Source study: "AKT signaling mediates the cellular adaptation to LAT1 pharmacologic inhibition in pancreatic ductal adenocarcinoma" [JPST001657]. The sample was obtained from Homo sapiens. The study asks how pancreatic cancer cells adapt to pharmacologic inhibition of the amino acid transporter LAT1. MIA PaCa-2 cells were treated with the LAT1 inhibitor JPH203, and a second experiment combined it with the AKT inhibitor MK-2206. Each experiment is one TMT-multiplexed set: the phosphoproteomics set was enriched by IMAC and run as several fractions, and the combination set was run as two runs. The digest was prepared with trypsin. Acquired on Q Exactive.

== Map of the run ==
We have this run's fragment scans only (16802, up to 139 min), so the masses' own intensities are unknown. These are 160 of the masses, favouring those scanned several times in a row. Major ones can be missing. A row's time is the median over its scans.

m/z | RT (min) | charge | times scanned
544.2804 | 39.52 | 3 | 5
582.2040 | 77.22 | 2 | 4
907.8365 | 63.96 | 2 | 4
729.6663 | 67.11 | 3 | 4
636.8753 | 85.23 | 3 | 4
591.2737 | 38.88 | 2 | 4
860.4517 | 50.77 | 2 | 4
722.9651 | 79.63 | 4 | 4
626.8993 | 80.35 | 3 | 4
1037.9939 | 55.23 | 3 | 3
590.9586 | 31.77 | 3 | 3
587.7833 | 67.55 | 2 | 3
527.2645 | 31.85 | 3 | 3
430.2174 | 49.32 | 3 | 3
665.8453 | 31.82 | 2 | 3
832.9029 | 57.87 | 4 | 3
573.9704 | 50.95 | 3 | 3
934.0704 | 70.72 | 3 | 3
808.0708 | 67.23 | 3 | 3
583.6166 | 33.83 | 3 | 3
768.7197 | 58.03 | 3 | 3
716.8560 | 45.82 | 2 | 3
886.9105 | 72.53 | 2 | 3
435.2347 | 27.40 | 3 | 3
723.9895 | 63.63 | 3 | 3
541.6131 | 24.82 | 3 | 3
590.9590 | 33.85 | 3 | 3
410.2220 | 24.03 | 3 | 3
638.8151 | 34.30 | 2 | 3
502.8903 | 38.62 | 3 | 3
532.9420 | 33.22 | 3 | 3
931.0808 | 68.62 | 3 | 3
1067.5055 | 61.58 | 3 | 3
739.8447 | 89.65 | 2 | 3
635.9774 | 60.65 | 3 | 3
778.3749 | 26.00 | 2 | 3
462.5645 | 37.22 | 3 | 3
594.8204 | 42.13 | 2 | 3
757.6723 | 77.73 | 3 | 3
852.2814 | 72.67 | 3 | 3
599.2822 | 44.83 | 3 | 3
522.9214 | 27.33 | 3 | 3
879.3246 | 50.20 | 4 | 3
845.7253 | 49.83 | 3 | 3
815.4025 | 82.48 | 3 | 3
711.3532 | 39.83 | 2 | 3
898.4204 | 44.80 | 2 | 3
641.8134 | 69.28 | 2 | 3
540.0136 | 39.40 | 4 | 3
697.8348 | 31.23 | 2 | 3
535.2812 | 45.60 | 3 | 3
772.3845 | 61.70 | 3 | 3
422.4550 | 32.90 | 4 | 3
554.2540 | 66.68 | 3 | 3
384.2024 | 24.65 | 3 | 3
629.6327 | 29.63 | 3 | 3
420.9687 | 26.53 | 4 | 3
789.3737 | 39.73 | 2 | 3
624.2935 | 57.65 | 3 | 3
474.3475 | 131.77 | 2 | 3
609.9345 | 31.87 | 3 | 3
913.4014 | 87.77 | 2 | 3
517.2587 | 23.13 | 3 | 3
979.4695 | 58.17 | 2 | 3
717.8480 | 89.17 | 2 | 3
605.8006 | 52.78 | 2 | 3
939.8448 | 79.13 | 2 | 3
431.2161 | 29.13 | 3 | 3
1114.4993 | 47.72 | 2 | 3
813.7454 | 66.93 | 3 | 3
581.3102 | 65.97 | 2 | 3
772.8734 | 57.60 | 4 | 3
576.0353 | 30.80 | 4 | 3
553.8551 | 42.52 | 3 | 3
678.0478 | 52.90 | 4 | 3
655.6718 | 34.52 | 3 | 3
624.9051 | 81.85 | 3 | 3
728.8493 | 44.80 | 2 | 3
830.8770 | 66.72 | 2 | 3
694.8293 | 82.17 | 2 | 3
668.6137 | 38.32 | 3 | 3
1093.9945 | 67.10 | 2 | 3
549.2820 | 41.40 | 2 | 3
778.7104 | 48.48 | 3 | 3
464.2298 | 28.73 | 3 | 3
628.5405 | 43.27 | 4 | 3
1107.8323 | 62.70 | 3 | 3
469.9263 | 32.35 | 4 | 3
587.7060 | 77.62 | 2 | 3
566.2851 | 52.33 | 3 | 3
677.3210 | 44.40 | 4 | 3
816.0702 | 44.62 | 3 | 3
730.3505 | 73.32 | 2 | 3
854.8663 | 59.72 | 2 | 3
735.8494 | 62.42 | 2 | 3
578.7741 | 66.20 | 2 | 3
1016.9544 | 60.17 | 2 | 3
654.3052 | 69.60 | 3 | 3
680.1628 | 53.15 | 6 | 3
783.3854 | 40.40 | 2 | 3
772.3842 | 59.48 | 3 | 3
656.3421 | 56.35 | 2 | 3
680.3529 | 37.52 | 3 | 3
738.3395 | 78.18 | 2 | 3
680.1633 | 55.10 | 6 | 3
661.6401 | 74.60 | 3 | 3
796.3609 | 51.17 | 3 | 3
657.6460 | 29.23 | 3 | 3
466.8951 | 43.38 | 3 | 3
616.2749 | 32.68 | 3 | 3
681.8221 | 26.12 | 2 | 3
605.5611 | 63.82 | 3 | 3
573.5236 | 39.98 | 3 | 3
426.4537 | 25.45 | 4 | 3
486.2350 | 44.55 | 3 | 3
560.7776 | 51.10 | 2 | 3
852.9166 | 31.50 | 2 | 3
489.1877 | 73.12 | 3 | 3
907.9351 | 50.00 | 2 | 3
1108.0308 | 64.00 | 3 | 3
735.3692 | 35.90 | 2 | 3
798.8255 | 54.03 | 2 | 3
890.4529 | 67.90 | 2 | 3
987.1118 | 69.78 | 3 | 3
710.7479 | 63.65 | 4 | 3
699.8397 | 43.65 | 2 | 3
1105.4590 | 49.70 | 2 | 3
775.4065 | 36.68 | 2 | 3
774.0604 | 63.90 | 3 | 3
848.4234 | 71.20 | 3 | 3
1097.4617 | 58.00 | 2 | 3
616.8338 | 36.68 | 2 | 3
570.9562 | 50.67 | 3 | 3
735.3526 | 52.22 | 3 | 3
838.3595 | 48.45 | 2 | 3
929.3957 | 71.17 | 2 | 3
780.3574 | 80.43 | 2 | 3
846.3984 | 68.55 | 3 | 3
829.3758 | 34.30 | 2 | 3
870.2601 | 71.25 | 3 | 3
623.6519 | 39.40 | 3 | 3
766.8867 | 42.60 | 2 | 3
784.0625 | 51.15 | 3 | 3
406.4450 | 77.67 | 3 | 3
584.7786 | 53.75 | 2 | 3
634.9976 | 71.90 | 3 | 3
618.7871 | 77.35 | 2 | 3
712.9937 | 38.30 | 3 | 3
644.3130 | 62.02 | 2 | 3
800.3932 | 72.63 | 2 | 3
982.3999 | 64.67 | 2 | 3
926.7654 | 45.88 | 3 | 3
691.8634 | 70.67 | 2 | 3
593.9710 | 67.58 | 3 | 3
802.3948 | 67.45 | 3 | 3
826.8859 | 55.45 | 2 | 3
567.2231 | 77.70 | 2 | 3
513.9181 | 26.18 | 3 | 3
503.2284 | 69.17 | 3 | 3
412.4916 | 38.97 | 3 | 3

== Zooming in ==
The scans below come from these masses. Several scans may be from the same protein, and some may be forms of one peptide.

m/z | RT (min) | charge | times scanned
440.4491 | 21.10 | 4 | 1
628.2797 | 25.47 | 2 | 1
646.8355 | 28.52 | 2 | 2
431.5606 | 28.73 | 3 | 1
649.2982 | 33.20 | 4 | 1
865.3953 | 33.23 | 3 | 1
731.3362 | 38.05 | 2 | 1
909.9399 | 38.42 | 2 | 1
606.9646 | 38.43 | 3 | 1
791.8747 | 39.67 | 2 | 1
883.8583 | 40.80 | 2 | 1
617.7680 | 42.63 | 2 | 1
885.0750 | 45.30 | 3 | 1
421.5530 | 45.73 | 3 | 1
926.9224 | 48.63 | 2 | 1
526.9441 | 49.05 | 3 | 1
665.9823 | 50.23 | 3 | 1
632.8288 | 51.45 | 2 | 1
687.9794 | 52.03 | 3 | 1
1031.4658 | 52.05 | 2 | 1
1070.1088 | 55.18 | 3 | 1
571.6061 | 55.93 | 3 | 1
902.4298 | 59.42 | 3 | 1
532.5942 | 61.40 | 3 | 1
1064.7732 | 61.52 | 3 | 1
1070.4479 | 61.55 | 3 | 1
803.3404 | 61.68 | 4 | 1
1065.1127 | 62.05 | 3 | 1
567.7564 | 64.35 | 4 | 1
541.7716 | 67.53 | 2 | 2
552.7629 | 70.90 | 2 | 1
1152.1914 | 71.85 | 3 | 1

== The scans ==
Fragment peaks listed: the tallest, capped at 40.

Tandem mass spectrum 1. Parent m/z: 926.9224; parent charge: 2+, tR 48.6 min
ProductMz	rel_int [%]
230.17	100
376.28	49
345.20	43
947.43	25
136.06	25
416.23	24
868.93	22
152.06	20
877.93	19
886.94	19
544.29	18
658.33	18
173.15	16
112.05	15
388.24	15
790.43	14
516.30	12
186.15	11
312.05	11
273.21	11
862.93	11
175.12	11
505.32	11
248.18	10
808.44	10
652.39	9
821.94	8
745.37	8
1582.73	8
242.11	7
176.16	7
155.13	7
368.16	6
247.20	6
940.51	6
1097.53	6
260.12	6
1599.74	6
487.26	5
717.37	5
First choice: [+229.1629]-DAQNSSDSS[+79.9663]FEK[+229.1629]
Confidence: about even
Alternative assignments: [+229.1629]-DAQNSSDS[+79.9663]SFEK[+229.1629] (about even)
The site of the modification is ambiguous.
Labelled peaks (top candidate):
tag ion: 230.17
b1: 345.20
y1: 376.28
a2: 388.24
b2: 416.23
y2: 505.32
a3: 516.30
b3: 544.29
y3: 652.39
b4: 658.33
a5: 717.37
b5: 745.37
y5-H3PO4: 808.44
p-H3PO4^2: 877.93
b7: 947.43
y8-H3PO4: 1097.53

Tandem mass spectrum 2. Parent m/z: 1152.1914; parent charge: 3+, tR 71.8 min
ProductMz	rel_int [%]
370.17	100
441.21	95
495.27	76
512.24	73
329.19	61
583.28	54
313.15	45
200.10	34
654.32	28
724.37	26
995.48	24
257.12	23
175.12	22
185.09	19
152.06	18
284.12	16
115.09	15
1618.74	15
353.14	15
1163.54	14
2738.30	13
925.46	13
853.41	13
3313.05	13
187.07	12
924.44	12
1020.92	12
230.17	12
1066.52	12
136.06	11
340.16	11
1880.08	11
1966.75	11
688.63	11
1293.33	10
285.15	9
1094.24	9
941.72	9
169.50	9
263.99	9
First choice: [+42.0106]-AAQGAAAAVAAGTSGVAGEGEPGPGENAAAEGTAPS[+79.9663]PGR
Confidence: highly likely
Labelled peaks:
y1: 175.12
b2: 185.09
int. GE: 187.07
int. AQ: 200.10
int. AQG: 257.12
int. GEP: 284.12
a3: 285.15
b3: 313.15
y3: 329.19
b4-NH3: 353.14
b4: 370.17
b5: 441.21
y5-H3PO4: 495.27
b6: 512.24
b7: 583.28
b8: 654.32
y8-H3PO4: 724.37
y9-H3PO4: 853.41
y10-H3PO4: 924.44
y11-H3PO4: 995.48
y12-H3PO4: 1066.52

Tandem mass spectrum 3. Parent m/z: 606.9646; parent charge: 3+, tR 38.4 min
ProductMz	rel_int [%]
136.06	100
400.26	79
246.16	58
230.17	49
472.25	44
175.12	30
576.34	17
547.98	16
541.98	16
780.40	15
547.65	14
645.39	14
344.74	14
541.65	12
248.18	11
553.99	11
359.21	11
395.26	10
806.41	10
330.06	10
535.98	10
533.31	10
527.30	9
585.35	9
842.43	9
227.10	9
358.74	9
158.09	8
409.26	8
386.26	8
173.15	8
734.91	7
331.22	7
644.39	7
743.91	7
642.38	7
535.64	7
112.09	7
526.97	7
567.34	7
First choice: [+229.1629]-EK[+229.1629]T[+79.9663]PATT[+79.9663]PEAR
Confidence: more likely than not
Alternative assignments: [+229.1629]-EK[+229.1629]T[+79.9663]PAT[+79.9663]TPEAR (less likely); [+229.1629]-EK[+229.1629]TPAT[+79.9663]T[+79.9663]PEAR (less likely)
The site of the modification is ambiguous.
Labelled peaks (top candidate):
imm R-NH3: 112.09
y1-NH3: 158.09
y1: 175.12
tag ion: 230.17
y2: 246.16
a1: 331.22
b2^2: 358.74
b1: 359.21
b3-H3PO4^2: 400.26
y4: 472.25

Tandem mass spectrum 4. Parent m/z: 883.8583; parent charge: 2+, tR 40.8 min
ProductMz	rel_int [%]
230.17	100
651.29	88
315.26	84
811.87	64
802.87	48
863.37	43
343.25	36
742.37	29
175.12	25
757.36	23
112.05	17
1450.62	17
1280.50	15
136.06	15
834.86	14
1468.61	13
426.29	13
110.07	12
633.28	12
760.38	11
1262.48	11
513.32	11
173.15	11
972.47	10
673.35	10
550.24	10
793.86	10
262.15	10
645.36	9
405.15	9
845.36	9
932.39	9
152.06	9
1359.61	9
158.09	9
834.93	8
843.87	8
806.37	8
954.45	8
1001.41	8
First choice: [+229.1629]-IM[+15.9949]SC[+57.0215]S[+79.9663]PDTQC[+57.0215]SR
Confidence: highly likely
Labelled peaks:
y1-NH3: 158.09
y1: 175.12
tag ion: 230.17
y2: 262.15
a1: 315.26
b1: 343.25
y3-NH3: 405.15
b2-CH4SO: 426.29
b3-CH4SO: 513.32
y4: 550.24
y5-H2O: 633.28
y5: 651.29
b4-CH4SO: 673.35
b5-H3PO4: 806.37
y7-H2O: 845.36
y7: 863.37
y8-H3PO4: 932.39
b6: 1001.41

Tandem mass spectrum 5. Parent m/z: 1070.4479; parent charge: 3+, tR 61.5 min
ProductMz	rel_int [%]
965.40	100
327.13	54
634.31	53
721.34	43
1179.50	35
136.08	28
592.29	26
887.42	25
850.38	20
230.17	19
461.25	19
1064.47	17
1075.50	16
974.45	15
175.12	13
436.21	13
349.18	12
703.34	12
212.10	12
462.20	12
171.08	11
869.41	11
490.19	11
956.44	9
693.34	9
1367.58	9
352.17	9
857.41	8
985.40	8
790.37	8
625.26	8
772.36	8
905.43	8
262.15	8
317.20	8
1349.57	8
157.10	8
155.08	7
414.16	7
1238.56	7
First choice: [+229.1629]-SGSMEEDVDTSP[+15.9949]GGDYYTSPS[+79.9663]SPTSSSR picked at isotope +1
Confidence: almost certain
Labelled peaks:
imm Y: 136.08
int. P[+15.9949]G: 171.08
y1: 175.12
tag ion: 230.17
y2: 262.15
b1: 317.20
y3: 349.18
y7-H2O^2: 352.17
y4: 436.21
b3: 461.25
b4: 592.29
y6: 634.31
a5: 693.34
b5: 721.34
y8-H3PO4: 790.37
b6: 850.38
y9-H3PO4: 887.42
b7: 965.40
y10-H3PO4: 974.45
y9: 985.40
b8: 1064.47
y11-H3PO4: 1075.50
b9: 1179.50
y12-H3PO4: 1238.56
b11-H2O: 1349.57
b11: 1367.58

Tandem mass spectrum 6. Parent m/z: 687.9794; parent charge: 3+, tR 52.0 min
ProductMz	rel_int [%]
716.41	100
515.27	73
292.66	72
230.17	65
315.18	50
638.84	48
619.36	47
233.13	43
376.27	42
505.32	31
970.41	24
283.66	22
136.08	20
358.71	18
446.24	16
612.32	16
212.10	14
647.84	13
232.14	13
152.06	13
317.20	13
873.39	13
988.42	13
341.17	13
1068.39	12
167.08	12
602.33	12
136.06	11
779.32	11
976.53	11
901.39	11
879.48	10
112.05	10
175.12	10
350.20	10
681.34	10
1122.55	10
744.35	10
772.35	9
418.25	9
First choice: [+229.1629]-SES[+79.9663]PC[+57.0215]ESPYPNEK[+229.1629]
Confidence: almost certain
Labelled peaks:
imm Y: 136.08
int. PN: 212.10
tag ion: 230.17
b1: 317.20
y4-NH3^2: 350.20
y4^2: 358.71
y1: 376.27
a2: 418.25
b2: 446.24
y2: 505.32
b3-H3PO4: 515.27
y3-NH3: 602.33
b4-H3PO4: 612.32
y3: 619.36
y4: 716.41
b5-H3PO4: 772.35
y5: 879.48
b6-H3PO4: 901.39
y6: 976.53
b7-H3PO4: 988.42
b7-H2O: 1068.39

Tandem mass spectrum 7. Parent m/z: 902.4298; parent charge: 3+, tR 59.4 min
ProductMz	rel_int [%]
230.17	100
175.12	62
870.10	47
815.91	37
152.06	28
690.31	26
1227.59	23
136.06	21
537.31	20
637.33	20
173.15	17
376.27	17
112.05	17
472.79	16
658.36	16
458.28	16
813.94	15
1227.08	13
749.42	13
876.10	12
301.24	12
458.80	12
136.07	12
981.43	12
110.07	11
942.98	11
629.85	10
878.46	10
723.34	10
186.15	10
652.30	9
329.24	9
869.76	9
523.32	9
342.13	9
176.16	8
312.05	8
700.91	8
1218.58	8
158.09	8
First choice: [+229.1629]-VEK[+229.1629]EEAGGGIS[+79.9663]EEEAAQYDR
Confidence: almost certain
Labelled peaks:
imm Y: 136.07
y1-NH3: 158.09
y1: 175.12
tag ion: 230.17
a1: 301.24
b1: 329.24
b2: 458.28
b4^2: 472.79
b5^2: 537.31
b8^2: 629.85
y5: 652.30
b9^2: 658.36
y6: 723.34
b11-H3PO4^2: 749.42
b12-H3PO4^2: 813.94
p-H3PO4^3: 869.76
b13-H3PO4^2: 878.46
b14-H3PO4^2: 942.98
y8: 981.43

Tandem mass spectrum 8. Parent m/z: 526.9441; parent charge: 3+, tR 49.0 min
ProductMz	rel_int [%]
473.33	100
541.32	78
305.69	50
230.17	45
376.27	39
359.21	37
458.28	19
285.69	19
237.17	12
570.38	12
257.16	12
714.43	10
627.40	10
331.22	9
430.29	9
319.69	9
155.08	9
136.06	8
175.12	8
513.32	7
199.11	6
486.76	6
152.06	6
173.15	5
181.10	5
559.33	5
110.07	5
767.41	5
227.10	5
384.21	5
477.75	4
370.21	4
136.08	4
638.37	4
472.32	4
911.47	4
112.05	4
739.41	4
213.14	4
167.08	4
First choice: [+229.1629]-EVT[+79.9663]PESGPPK[+229.1629]
Confidence: almost certain
Labelled peaks:
int. GP: 155.08
int. PE-CO: 199.11
int. PE: 227.10
tag ion: 230.17
y2^2: 237.17
y3^2: 285.69
y4-NH3^2: 305.69
a1: 331.22
b1: 359.21
y1: 376.27
a2: 430.29
b2: 458.28
y2: 473.33
b3-H3PO4: 541.32
y3: 570.38
y4: 627.40
b4-H3PO4: 638.37
y5: 714.43
b5-H3PO4: 767.41
b7-H3PO4: 911.47

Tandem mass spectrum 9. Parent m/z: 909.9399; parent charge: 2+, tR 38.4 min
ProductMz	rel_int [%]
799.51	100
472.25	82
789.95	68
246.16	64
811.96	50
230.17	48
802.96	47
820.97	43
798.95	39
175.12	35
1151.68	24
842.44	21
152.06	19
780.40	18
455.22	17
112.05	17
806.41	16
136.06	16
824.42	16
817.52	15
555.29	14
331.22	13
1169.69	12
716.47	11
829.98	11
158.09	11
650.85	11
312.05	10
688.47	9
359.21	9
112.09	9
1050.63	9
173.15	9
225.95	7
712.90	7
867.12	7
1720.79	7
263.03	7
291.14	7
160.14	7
First choice: [+229.1629]-EK[+229.1629]T[+79.9663]PATT[+79.9663]PEAR
Confidence: more likely than not
Alternative assignments: [+229.1629]-EK[+229.1629]TPAT[+79.9663]T[+79.9663]PEAR (less likely)
The site of the modification is ambiguous.
Labelled peaks (top candidate):
imm R-NH3: 112.09
y1-NH3: 158.09
y1: 175.12
tag ion: 230.17
y2: 246.16
a1: 331.22
b1: 359.21
y4-NH3: 455.22
y4: 472.25
y5-H3PO4: 555.29
a2: 688.47
b2: 716.47
b3-H3PO4: 799.51
y8-H3PO4: 824.42

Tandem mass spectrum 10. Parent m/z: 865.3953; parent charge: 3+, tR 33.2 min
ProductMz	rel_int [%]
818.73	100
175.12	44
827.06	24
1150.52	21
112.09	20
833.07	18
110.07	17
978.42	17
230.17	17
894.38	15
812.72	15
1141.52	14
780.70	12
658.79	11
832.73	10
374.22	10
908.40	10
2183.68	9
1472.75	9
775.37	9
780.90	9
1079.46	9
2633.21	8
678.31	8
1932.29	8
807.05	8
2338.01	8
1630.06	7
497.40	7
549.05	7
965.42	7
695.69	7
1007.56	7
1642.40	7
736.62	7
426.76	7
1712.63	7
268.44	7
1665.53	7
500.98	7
First choice: [+229.1629]-GSSGC[+57.0215]SEAGGAGHEEGRAS[+79.9663]PLRR
Confidence: highly likely
Labelled peaks:
imm H: 110.07
imm R-NH3: 112.09
y1: 175.12
tag ion: 230.17
b2: 374.22
b5: 678.31
p-H3PO4^3: 832.73
p-H3PO4^3+i: 833.07
b7: 894.38
b17^2: 908.40
b8: 965.42
b19-H3PO4^2: 978.42
b10: 1079.46

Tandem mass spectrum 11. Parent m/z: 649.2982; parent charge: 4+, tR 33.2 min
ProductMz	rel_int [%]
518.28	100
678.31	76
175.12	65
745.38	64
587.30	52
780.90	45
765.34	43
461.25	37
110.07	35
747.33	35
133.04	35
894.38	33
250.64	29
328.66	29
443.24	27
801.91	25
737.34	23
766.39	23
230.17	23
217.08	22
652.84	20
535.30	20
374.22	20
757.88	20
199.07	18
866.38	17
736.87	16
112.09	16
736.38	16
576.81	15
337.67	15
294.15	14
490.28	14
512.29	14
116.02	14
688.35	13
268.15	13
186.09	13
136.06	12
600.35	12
Same neutral mass as scan 10, in a different charge state and at about the same time. Recurring here: that scan's b2, b5, b7 and y1.
First choice: [+229.1629]-GSSGC[+57.0215]SEAGGAGHEEGRAS[+79.9663]PLRR
Confidence: highly likely
Labelled peaks:
imm H: 110.07
imm R-NH3: 112.09
imm C(cam): 133.04
y1: 175.12
int. AGG: 186.09
int. SE-H2O: 199.07
int. SE: 217.08
tag ion: 230.17
b2: 374.22
b3-H2O: 443.24
b3: 461.25
a4: 490.28
y9-H3PO4^2: 512.29
b4: 518.28
y10-H3PO4^2: 576.81
b5: 678.31
a6: 737.34
b6-H2O: 747.33
b6: 765.34
y15-H3PO4^2: 766.39
y16-H3PO4^2: 801.91
b7: 894.38

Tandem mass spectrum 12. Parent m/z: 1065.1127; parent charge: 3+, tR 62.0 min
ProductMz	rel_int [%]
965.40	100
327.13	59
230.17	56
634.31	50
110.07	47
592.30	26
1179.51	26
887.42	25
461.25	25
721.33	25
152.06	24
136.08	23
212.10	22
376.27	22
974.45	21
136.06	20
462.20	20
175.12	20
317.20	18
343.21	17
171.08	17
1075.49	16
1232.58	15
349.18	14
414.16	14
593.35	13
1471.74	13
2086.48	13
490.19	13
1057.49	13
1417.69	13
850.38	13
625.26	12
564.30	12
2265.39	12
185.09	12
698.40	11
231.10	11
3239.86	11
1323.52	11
First choice: [+229.1629]-SGSMEEDVDTSPGGDYYTSPSS[+79.9663]PTSSSR picked at isotope +1
Confidence: highly likely
Labelled peaks:
imm Y: 136.08
y1: 175.12
int. SP: 185.09
int. PGG: 212.10
tag ion: 230.17
b1: 317.20
int. PGGD: 327.13
y3: 349.18
b3: 461.25
int. PGGDY: 490.19
a4: 564.30
b4: 592.30
y6: 634.31
b5: 721.33
b6: 850.38
y9-H3PO4: 887.42
b7: 965.40
y10-H3PO4: 974.45
y11-H3PO4: 1075.49
b9: 1179.51

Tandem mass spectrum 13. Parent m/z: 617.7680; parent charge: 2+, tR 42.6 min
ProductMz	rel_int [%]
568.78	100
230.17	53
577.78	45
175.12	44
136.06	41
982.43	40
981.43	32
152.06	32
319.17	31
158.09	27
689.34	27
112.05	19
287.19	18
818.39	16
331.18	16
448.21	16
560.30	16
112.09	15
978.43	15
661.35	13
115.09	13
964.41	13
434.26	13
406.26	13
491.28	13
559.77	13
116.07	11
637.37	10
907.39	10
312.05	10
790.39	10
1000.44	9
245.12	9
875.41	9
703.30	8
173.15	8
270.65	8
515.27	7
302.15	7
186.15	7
First choice: [+229.1629]-GFGS[+79.9663]EEGSR
Confidence: almost certain
Labelled peaks:
imm R-NH3: 112.09
y1-NH3: 158.09
y1: 175.12
tag ion: 230.17
y2-NH3: 245.12
b1: 287.19
y3-NH3: 302.15
y3: 319.17
a2: 406.26
b2: 434.26
y4: 448.21
b3: 491.28
b4-H3PO4: 560.30
p-H3PO4^2: 568.78
b5-H3PO4: 689.34
y7-H3PO4: 703.30
b6-H3PO4: 818.39
b7-H3PO4: 875.41

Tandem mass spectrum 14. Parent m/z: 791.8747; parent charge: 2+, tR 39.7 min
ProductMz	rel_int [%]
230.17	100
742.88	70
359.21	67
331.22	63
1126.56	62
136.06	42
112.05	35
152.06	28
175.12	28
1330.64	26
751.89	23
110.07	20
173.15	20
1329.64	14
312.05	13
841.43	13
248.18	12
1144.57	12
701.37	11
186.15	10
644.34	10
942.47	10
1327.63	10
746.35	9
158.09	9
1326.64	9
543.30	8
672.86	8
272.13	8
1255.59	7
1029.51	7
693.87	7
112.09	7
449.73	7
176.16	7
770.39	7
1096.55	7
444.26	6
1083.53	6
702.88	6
First choice: [+229.1629]-EPSTAS[+79.9663]GGGQLNR
Confidence: highly likely
Alternative assignments: [+229.1629]-EPST[+79.9663]ASGGGQLNR (less likely)
The site of the modification is ambiguous.
Labelled peaks (top candidate):
imm R-NH3: 112.09
y1-NH3: 158.09
y1: 175.12
tag ion: 230.17
y2-NH3: 272.13
a1: 331.22
b1: 359.21
b3: 543.30
b4: 644.34
y7: 701.37
p-H3PO4^2: 742.88
y8-H3PO4: 770.39
b7-H3PO4: 841.43
y10-H3PO4: 942.47
y11-H3PO4: 1029.51
b10-H3PO4: 1083.53
y12-H3PO4: 1126.56

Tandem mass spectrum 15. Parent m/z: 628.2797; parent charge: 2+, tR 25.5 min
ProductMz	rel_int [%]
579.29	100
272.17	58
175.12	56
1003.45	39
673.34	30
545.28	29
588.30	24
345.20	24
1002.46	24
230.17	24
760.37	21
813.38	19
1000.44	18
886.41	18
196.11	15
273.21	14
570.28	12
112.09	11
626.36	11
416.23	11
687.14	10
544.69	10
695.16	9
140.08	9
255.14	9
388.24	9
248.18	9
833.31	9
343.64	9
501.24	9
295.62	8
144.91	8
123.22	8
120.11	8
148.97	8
First choice: [+229.1629]-DAEQSGS[+79.9663]PR
Confidence: almost certain
Labelled peaks:
imm R-NH3: 112.09
y1: 175.12
tag ion: 230.17
y2-NH3: 255.14
y2: 272.17
b1: 345.20
a2: 388.24
b2: 416.23
b3: 545.28
p-H3PO4^2: 579.29
b4: 673.34
b5: 760.37
y8-H3PO4: 813.38
b7-H3PO4: 886.41

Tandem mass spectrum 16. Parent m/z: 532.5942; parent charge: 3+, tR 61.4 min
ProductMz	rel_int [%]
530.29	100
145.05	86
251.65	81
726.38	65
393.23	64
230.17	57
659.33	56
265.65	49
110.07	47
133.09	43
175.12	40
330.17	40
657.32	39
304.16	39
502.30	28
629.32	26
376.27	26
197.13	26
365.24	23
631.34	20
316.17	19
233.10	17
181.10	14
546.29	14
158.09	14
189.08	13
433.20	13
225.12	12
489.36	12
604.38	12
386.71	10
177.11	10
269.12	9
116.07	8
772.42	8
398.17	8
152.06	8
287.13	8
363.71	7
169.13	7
First choice: [+229.1629]-YHELPT[+79.9663]LEER
Confidence: almost certain
Labelled peaks:
imm H: 110.07
y1-NH3: 158.09
y1: 175.12
tag ion: 230.17
b2^2: 265.65
y2-NH3: 287.13
y2: 304.16
b3^2: 330.17
a1: 365.24
b4^2: 386.71
b1: 393.23
y3: 433.20
a2: 502.30
b2: 530.29
y4: 546.29
y5-H3PO4: 629.32
a3: 631.34
b3: 659.33
y6-H3PO4: 726.38
b4: 772.42

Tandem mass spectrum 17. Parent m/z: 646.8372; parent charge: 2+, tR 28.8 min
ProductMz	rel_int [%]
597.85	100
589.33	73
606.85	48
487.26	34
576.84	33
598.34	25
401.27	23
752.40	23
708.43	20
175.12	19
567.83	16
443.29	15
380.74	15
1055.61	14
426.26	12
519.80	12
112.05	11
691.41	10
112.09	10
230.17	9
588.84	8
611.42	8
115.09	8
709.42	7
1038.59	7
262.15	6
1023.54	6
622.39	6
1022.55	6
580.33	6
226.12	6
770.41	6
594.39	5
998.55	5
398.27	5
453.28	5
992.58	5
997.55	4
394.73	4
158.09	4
First choice: [+229.1629]-GRPVS[+79.9663]PQSR
Confidence: almost certain
Labelled peaks:
imm R-NH3: 112.09
y1-NH3: 158.09
y1: 175.12
tag ion: 230.17
y2: 262.15
b2-NH3: 426.26
b2: 443.29
y4: 487.26
p-H3PO4^2: 597.85
b4-NH3: 622.39
b5-H3PO4: 708.43
y7-H3PO4: 752.40

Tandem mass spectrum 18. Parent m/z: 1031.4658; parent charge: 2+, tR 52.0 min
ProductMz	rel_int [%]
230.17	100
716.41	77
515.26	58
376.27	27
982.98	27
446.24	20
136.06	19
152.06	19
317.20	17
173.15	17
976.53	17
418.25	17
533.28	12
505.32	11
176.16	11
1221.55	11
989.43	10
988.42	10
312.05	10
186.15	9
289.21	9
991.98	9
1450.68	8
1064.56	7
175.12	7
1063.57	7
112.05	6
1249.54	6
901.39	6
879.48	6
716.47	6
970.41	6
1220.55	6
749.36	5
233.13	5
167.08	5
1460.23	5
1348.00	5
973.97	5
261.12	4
The same neutral mass as scan 6, in a different charge state and at about the same time. The peaks in common include that scan's b1, b2, y1, y2, y4, y5 and y6.
First choice: [+229.1629]-SES[+79.9663]PC[+57.0215]ESPYPNEK[+229.1629]
Confidence: highly likely
Alternative assignments: [+229.1629]-SESPC[+57.0215]ES[+79.9663]PYPNEK[+229.1629] (less likely)
The site of the modification is ambiguous.
Labelled peaks (top candidate):
tag ion: 230.17
int. PY-CO: 233.13
int. PY: 261.12
a1: 289.21
b1: 317.20
y1: 376.27
a2: 418.25
b2: 446.24
y2: 505.32
b3-H3PO4: 515.26
y4: 716.41
y5: 879.48
b6-H3PO4: 901.39
y6: 976.53
b7-H3PO4: 988.42
b7-H3PO4+i: 989.43
y7: 1063.57

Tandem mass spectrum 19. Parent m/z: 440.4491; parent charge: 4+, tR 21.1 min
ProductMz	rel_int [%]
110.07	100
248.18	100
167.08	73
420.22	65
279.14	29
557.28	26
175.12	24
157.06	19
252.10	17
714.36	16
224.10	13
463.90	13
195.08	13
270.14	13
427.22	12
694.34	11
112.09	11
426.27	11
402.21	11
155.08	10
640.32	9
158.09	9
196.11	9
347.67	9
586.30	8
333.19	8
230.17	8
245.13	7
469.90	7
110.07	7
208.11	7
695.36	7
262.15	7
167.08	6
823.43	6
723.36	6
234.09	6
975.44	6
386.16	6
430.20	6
First choice: [+229.1629]-SS[+79.9663]PGAGPSDHHSASR
Confidence: about even
Alternative assignments: [+229.1629]-SSPGAGPS[+79.9663]DHHSASR (less likely); [+229.1629]-S[+79.9663]SPGAGPSDHHSASR (less likely)
The site of the modification is ambiguous.
Labelled peaks (top candidate):
imm H: 110.07
imm R-NH3: 112.09
int. PG: 155.08
y1-NH3: 158.09
y1: 175.12
tag ion: 230.17
y2-NH3: 245.13
y2: 262.15
y5-H2O^2: 270.14
y5^2: 279.14
y3: 333.19
y6^2: 347.67
y4-H2O: 402.21
y4: 420.22
y5: 557.28
y6: 694.34
y9-H2O: 975.44

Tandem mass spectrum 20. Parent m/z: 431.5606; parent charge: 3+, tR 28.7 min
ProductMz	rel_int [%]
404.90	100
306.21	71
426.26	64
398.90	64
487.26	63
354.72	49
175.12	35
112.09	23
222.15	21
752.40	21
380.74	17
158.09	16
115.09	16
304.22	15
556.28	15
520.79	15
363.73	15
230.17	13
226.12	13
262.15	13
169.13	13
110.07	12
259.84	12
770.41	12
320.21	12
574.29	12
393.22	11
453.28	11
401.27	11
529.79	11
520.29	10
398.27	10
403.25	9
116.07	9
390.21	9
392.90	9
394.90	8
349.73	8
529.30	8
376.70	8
Same neutral mass as scan 17, at another charge and at about the same time. The peaks in common include that scan's y1, y2 and y4.
First choice: [+229.1629]-GRPVS[+79.9663]PQSR
Confidence: almost certain
Labelled peaks:
imm R-NH3: 112.09
y1-NH3: 158.09
y1: 175.12
b2^2: 222.15
int. PQ: 226.12
tag ion: 230.17
y2: 262.15
b4^2: 320.21
b5-H3PO4^2: 354.72
y7-H3PO4^2: 376.70
y3: 390.21
p-H3PO4^3: 398.90
b6-H3PO4^2: 403.25
b2-NH3: 426.26
y4: 487.26
y5-H3PO4: 556.28
y7-H3PO4: 752.40

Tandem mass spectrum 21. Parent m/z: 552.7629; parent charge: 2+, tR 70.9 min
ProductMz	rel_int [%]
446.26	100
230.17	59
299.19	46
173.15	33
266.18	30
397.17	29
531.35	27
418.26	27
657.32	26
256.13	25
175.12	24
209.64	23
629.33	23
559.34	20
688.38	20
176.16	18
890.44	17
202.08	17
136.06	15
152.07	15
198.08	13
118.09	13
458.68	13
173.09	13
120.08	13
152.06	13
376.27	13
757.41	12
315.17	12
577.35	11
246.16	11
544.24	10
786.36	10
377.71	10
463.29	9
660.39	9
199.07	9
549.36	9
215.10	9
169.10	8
First choice: [+229.1629]-S[+79.9663]FIESNV
Confidence: almost certain
Labelled peaks:
y1: 118.09
imm F: 120.08
y2-NH3: 215.10
tag ion: 230.17
b1: 397.17
b2-H3PO4: 446.26
b2: 544.24
b3-H3PO4: 559.34
a3: 629.33
b3: 657.32
b4-H3PO4: 688.38
b4: 786.36

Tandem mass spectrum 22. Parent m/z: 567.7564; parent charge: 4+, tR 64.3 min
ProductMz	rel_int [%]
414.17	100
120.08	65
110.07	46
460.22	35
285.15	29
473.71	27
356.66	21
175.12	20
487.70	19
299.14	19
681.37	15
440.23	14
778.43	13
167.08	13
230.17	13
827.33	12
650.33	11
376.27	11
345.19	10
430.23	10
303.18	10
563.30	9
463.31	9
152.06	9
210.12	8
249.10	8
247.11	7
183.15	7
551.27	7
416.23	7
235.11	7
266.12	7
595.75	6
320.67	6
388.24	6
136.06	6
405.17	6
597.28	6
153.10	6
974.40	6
First choice: [+229.1629]-DDHDDFFS[+79.9663]TTPLQHQR
Confidence: about even
Alternative assignments: [+229.1629]-DDHDDFFSTT[+79.9663]PLQHQR (less likely); [+229.1629]-DDHDDFFST[+79.9663]TPLQHQR (less likely)
The site of the modification is ambiguous.
Labelled peaks (top candidate):
imm H: 110.07
imm F: 120.08
y1: 175.12
tag ion: 230.17
int. QH: 266.12
b3^2: 299.14
y2: 303.18
b1: 345.19
b4^2: 356.66
b5-H2O^2: 405.17
b5^2: 414.17
y3: 440.23
b2: 460.22
b6^2: 487.70
y4-NH3: 551.27
b8-H3PO4^2: 595.75
b3: 597.28
y5: 681.37
y6: 778.43
b5: 827.33
b6: 974.40

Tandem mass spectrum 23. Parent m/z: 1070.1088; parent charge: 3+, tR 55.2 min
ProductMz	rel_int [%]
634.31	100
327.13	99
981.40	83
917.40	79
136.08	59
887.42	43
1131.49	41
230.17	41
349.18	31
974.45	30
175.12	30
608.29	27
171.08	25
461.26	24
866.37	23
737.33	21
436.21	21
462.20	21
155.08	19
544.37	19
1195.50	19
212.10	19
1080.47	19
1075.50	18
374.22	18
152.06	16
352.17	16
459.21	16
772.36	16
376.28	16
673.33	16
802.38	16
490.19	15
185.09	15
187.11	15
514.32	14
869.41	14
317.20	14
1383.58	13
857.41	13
First choice: [+229.1629]-SGSM[+15.9949]EEDVDTSPGGDYYTSPSS[+79.9663]PTSSSR
Confidence: more likely than not
Alternative assignments: [+229.1629]-SGSM[+15.9949]EEDVDTSPGGDYYTSPS[+79.9663]SPTSSSR (less likely)
The site of the modification is ambiguous.
Labelled peaks (top candidate):
imm Y: 136.08
int. PG: 155.08
y1: 175.12
int. SP: 185.09
int. PGG: 212.10
tag ion: 230.17
b1: 317.20
int. PGGD: 327.13
y3: 349.18
y7-H3PO4^2: 352.17
b2: 374.22
y4: 436.21
b3: 461.26
int. PGGDY: 490.19
b4: 608.29
y6: 634.31
b5-CH4SO: 673.33
b5: 737.33
b6-CH4SO: 802.38
b6: 866.37
y9-H3PO4: 887.42
b7-CH4SO: 917.40
y10-H3PO4: 974.45
b7: 981.40
y11-H3PO4: 1075.50
b8: 1080.47
b9-CH4SO: 1131.49
b9: 1195.50
b11: 1383.58

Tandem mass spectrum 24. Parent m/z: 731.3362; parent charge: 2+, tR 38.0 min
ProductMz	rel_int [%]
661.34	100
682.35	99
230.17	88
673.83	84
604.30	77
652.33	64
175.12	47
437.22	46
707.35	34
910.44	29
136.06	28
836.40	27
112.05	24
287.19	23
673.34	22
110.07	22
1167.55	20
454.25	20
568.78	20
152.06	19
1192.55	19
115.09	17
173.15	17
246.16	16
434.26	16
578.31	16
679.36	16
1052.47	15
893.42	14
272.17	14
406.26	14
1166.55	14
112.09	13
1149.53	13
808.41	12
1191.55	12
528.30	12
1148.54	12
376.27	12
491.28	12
Relative to scan 13, this peptide measures about 227.14 Da heavier. The peaks in common include that scan's b1, b2, b3 and y1.
First choice: [+229.1629]-GFGSEEGS[+79.9663]RAR
Confidence: almost certain
Labelled peaks:
imm R-NH3: 112.09
y1: 175.12
tag ion: 230.17
y2: 246.16
b1: 287.19
a2: 406.26
b2: 434.26
b3: 491.28
y5-H3PO4: 528.30
b4: 578.31
a5: 679.36
p-H3PO4^2: 682.35
b5: 707.35
a6: 808.41
b6: 836.40
b7: 893.42

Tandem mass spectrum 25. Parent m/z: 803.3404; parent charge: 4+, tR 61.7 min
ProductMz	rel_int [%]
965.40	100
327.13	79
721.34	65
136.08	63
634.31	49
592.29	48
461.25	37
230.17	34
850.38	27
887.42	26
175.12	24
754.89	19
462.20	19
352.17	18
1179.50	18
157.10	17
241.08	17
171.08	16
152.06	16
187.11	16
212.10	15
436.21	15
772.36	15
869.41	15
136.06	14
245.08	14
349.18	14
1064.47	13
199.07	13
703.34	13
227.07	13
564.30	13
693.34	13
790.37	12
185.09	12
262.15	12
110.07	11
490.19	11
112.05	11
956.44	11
First choice: [+229.1629]-SGSMEEDVDTSP[+15.9949]GGDYYTSPS[+79.9663]SPTSSSR picked at isotope +2
Confidence: almost certain
Labelled peaks:
imm Y: 136.08
int. SP-CO: 157.10
int. P[+15.9949]G: 171.08
y1: 175.12
int. SP: 185.09
int. ED-H2O: 227.07
tag ion: 230.17
int. ED: 245.08
y2: 262.15
y3: 349.18
y7-H2O^2: 352.17
y4: 436.21
b3: 461.25
a4: 564.30
b4: 592.29
y6: 634.31
a5: 693.34
b5: 721.34
y8-H3PO4: 790.37
b6: 850.38
y9-H3PO4: 887.42
b7: 965.40
b8: 1064.47
b9: 1179.50

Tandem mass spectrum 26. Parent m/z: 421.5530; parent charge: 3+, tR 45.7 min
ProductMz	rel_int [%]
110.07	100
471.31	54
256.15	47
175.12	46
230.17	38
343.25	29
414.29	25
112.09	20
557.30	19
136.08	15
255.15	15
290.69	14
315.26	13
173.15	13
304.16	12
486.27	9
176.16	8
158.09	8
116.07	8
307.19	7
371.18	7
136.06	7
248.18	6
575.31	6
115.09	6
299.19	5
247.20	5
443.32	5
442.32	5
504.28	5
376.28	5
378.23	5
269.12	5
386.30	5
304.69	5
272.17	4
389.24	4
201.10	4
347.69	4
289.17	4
First choice: [+229.1629]-LAGHAS[+79.9663]LER
Confidence: almost certain
Labelled peaks:
imm H: 110.07
imm R-NH3: 112.09
y1-NH3: 158.09
y1: 175.12
tag ion: 230.17
y2: 304.16
b4^2: 304.69
a1: 315.26
b1: 343.25
y6-H3PO4^2: 347.69
a2: 386.30
b2: 414.29
a3: 443.32
b3: 471.31
y4-H3PO4: 486.27
y5-H3PO4: 557.30

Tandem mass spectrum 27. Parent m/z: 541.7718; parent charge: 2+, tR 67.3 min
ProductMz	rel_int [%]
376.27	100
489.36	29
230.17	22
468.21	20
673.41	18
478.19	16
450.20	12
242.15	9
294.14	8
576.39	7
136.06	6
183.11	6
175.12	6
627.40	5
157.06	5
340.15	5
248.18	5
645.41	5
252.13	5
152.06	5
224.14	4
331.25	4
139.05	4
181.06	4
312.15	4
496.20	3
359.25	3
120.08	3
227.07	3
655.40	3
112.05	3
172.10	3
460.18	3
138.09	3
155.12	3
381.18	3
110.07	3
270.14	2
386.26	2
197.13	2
First choice: not identified

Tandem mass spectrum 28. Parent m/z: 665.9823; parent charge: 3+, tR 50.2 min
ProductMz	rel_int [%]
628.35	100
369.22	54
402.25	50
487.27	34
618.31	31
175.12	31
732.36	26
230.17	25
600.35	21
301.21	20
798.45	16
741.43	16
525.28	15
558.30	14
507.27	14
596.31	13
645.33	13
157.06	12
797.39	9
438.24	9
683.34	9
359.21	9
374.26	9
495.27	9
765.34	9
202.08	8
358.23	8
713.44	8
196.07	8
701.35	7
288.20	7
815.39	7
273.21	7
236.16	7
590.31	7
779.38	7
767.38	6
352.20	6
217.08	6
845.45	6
First choice: [+229.1629]-ATPELGSSENSASS[+79.9663]PPR
Confidence: almost certain
Labelled peaks:
y1: 175.12
int. NS: 202.08
int. SE: 217.08
tag ion: 230.17
a1: 273.21
b1: 301.21
y3-NH3: 352.20
y3: 369.22
a2: 374.26
b2: 402.25
y4-H3PO4: 438.24
y5-H3PO4: 525.28
y6-H3PO4: 596.31
a4: 600.35
b4: 628.35
y7-H3PO4: 683.34
a5: 713.44
b5: 741.43
y8-H3PO4: 797.39
b6: 798.45

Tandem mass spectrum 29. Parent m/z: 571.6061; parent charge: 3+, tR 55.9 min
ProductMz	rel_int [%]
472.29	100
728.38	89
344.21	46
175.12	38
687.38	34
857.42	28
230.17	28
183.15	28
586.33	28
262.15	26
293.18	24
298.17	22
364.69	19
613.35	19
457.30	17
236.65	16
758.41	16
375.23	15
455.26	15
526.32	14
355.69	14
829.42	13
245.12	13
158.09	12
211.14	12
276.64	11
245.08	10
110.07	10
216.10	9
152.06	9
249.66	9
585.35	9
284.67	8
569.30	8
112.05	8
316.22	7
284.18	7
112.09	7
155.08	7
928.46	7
First choice: [+229.1629]-NLS[+79.9663]SDEATNPISR
Confidence: more likely than not
Alternative assignments: [+229.1629]-NLSS[+79.9663]DEATNPISR (less likely)
The site of the modification is ambiguous.
Labelled peaks (top candidate):
imm R-NH3: 112.09
y1-NH3: 158.09
y1: 175.12
int. PI-CO: 183.15
int. PI: 211.14
int. TN: 216.10
tag ion: 230.17
y4^2: 236.65
int. DE: 245.08
y2-NH3: 245.12
y2: 262.15
y5-H2O^2: 284.67
int. PIS: 298.17
a1: 316.22
b1: 344.21
y3: 375.23
y4-NH3: 455.26
b2: 457.30
y4: 472.29
b3-H3PO4: 526.32
y5-NH3: 569.30
y5: 586.33
b4-H3PO4: 613.35
y6: 687.38
b5-H3PO4: 728.38
y7: 758.41
b6-H3PO4: 857.42
b7-H3PO4: 928.46

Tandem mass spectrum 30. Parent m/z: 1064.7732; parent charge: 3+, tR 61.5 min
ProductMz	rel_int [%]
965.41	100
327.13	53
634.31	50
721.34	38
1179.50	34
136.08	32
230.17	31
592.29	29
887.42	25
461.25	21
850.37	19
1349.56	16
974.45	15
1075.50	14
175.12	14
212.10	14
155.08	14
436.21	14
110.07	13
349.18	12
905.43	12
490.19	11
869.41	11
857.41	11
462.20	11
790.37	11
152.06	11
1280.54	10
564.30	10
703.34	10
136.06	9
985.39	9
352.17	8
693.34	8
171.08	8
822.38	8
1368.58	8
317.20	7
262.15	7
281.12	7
First choice: [+229.1629]-SGSMEEDVDTSPGGDYYTSPSS[+79.9663]PTSSSR
Confidence: almost certain
Labelled peaks:
imm Y: 136.08
int. PG: 155.08
y1: 175.12
int. PGG: 212.10
tag ion: 230.17
y2: 262.15
b1: 317.20
int. PGGD: 327.13
y3: 349.18
y7-H3PO4^2: 352.17
y4: 436.21
b3: 461.25
int. PGGDY: 490.19
a4: 564.30
b4: 592.29
y6: 634.31
a5: 693.34
b5: 721.34
y8-H3PO4: 790.37
a6: 822.38
b6: 850.37
y9-H3PO4: 887.42
b7: 965.41
y10-H3PO4: 974.45
y9: 985.39
y11-H3PO4: 1075.50
b9: 1179.50
b10: 1280.54
b11-H2O: 1349.56

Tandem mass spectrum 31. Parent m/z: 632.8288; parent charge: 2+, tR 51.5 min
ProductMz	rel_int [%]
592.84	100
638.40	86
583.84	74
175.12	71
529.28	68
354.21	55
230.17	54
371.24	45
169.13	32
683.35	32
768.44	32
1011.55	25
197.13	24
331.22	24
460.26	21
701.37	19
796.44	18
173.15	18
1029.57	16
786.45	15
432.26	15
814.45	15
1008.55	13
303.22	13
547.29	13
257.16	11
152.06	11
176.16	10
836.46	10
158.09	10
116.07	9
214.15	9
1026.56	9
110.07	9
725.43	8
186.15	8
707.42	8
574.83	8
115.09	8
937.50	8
First choice: [+229.1629]-TES[+79.9663]PGIPVR
Confidence: almost certain
Labelled peaks:
y1-NH3: 158.09
int. PV-CO: 169.13
y1: 175.12
int. PV: 197.13
tag ion: 230.17
y2-NH3: 257.16
a1: 303.22
b1: 331.22
y3-NH3: 354.21
y3: 371.24
a2: 432.26
b2: 460.26
b3-H3PO4: 529.28
p-H3PO4^2: 583.84
y6: 638.40
b5-H3PO4: 683.35
y7-H3PO4: 707.42
b6-H3PO4: 796.44
y8-H3PO4: 836.46

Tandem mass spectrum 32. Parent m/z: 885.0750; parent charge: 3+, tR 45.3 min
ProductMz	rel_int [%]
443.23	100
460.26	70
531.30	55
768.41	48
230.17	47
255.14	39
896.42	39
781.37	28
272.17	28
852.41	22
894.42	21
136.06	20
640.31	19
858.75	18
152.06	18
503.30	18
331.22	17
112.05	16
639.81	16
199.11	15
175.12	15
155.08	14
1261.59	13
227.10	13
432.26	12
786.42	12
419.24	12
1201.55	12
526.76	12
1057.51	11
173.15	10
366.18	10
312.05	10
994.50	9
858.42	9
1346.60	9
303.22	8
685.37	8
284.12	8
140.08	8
First choice: [+229.1629]-TEAPGT[+79.9663]PEGPEPERPSPGDGNPR
Confidence: almost certain
Labelled peaks:
int. PG: 155.08
y1: 175.12
int. PE-CO: 199.11
int. PE: 227.10
tag ion: 230.17
y2-NH3: 255.14
y2: 272.17
int. PEG: 284.12
a1: 303.22
b1: 331.22
a2: 432.26
y4: 443.23
b2: 460.26
a3: 503.30
y10^2: 526.76
b3: 531.30
y12^2: 639.81
y12^2+i: 640.31
b5: 685.37
b6-H3PO4: 768.41
y15^2: 781.37
p-H3PO4^3: 852.41
y17^2: 894.42
y9: 896.42
b8-H3PO4: 994.50
y12-NH3: 1261.59

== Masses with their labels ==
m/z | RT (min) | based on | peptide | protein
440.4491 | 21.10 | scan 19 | [+229.1629]-SS[+79.9663]PGAGPSDHHSASR (site uncertain) | KDM2A
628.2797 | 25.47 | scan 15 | [+229.1629]-DAEQSGS[+79.9663]PR | NFIC
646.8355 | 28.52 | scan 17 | [+229.1629]-GRPVS[+79.9663]PQSR | TANC1
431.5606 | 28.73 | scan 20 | [+229.1629]-GRPVS[+79.9663]PQSR | TANC1
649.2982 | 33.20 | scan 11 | [+229.1629]-GSSGC[+57.0215]SEAGGAGHEEGRAS[+79.9663]PLRR | UBE2O
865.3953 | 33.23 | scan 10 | [+229.1629]-GSSGC[+57.0215]SEAGGAGHEEGRAS[+79.9663]PLRR | UBE2O
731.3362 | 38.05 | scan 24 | [+229.1629]-GFGSEEGS[+79.9663]RAR | RBM8A
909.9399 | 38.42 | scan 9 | [+229.1629]-EK[+229.1629]T[+79.9663]PATT[+79.9663]PEAR (site uncertain) | THOC2
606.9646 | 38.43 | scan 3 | [+229.1629]-EK[+229.1629]T[+79.9663]PATT[+79.9663]PEAR (site uncertain) | THOC2
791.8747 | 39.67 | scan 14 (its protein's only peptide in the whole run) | [+229.1629]-EPSTAS[+79.9663]GGGQLNR (site uncertain) | RELCH (rests on one peptide)
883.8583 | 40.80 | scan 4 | [+229.1629]-IM[+15.9949]SC[+57.0215]S[+79.9663]PDTQC[+57.0215]SR | UBE2O
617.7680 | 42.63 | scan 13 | [+229.1629]-GFGS[+79.9663]EEGSR | RBM8A
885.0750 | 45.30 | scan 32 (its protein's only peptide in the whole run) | [+229.1629]-TEAPGT[+79.9663]PEGPEPERPSPGDGNPR | SLC12A7 (rests on one peptide)
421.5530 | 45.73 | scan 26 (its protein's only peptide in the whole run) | [+229.1629]-LAGHAS[+79.9663]LER | KIF26A (rests on one peptide)
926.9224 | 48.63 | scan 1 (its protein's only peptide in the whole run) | [+229.1629]-DAQNSSDSS[+79.9663]FEK[+229.1629] (site uncertain) | ATAD2 (rests on one peptide)
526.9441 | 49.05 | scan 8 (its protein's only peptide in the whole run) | [+229.1629]-EVT[+79.9663]PESGPPK[+229.1629] | NOP2 (rests on one peptide)
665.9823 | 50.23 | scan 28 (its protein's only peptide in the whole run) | [+229.1629]-ATPELGSSENSASS[+79.9663]PPR | BRIP1 (rests on one peptide)
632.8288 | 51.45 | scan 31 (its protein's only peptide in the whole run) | [+229.1629]-TES[+79.9663]PGIPVR | ZNF362 (rests on one peptide)
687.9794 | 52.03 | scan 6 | [+229.1629]-SES[+79.9663]PC[+57.0215]ESPYPNEK[+229.1629] | THOC2
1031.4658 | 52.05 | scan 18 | [+229.1629]-SES[+79.9663]PC[+57.0215]ESPYPNEK[+229.1629] (site uncertain) | THOC2
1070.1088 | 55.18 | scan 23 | [+229.1629]-SGSM[+15.9949]EEDVDTSPGGDYYTSPSS[+79.9663]PTSSSR (site uncertain) | NFIC
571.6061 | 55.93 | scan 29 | [+229.1629]-NLS[+79.9663]SDEATNPISR (site uncertain) | NUFIP2
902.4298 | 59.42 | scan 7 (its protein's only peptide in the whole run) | [+229.1629]-VEK[+229.1629]EEAGGGIS[+79.9663]EEEAAQYDR | SAE1 (rests on one peptide)
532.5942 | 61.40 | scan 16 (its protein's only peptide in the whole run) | [+229.1629]-YHELPT[+79.9663]LEER | NECTIN2 (rests on one peptide)
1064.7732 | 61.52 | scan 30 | [+229.1629]-SGSMEEDVDTSPGGDYYTSPSS[+79.9663]PTSSSR | NFIC
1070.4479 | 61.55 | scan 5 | [+229.1629]-SGSMEEDVDTSP[+15.9949]GGDYYTSPS[+79.9663]SPTSSSR picked at isotope +1 | NFIC
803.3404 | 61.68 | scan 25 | [+229.1629]-SGSMEEDVDTSP[+15.9949]GGDYYTSPS[+79.9663]SPTSSSR picked at isotope +2 | NFIC
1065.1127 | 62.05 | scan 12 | [+229.1629]-SGSMEEDVDTSPGGDYYTSPSS[+79.9663]PTSSSR picked at isotope +1 | NFIC
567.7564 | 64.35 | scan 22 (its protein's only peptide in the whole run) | [+229.1629]-DDHDDFFS[+79.9663]TTPLQHQR (site uncertain) | MIS18BP1 (rests on one peptide)
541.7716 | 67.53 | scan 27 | no label | -
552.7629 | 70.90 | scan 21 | [+229.1629]-S[+79.9663]FIESNV | TANC1
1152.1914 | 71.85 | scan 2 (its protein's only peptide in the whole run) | [+42.0106]-AAQGAAAAVAAGTSGVAGEGEPGPGENAAAEGTAPS[+79.9663]PGR | KAT8 (rests on one peptide)

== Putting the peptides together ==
- Scans 3, 6, 9 and 18: 2 peptides of THO complex subunit 2 (THOC2, Q8NI27). These scans cover residues 1283-1293 and 1514-1526 of its 1593 residues.
- Scans 4, 10 and 11: 2 peptides of (E3-independent) E2 ubiquitin-conjugating enzyme (UBE2O, Q9C0C9). These scans cover residues 97-119 and 397-408 of its 1292 residues.
- Scans 5, 12, 15, 23, 25 and 30: 2 peptides of Nuclear factor 1 C-type (NFIC, P08651). These scans cover residues 188-196 and 284-311 of its 508 residues.
- Scans 13 and 24: 2 peptides of RNA-binding protein 8A (RBM8A, Q9Y5S9). These scans cover residues 39-49 of its 174 residues.
- Scans 17, 20 and 21: 2 peptides of Protein TANC1 (TANC1, Q9C0D5). These scans cover residues 1499-1507 and 1855-1861 of its 1861 residues.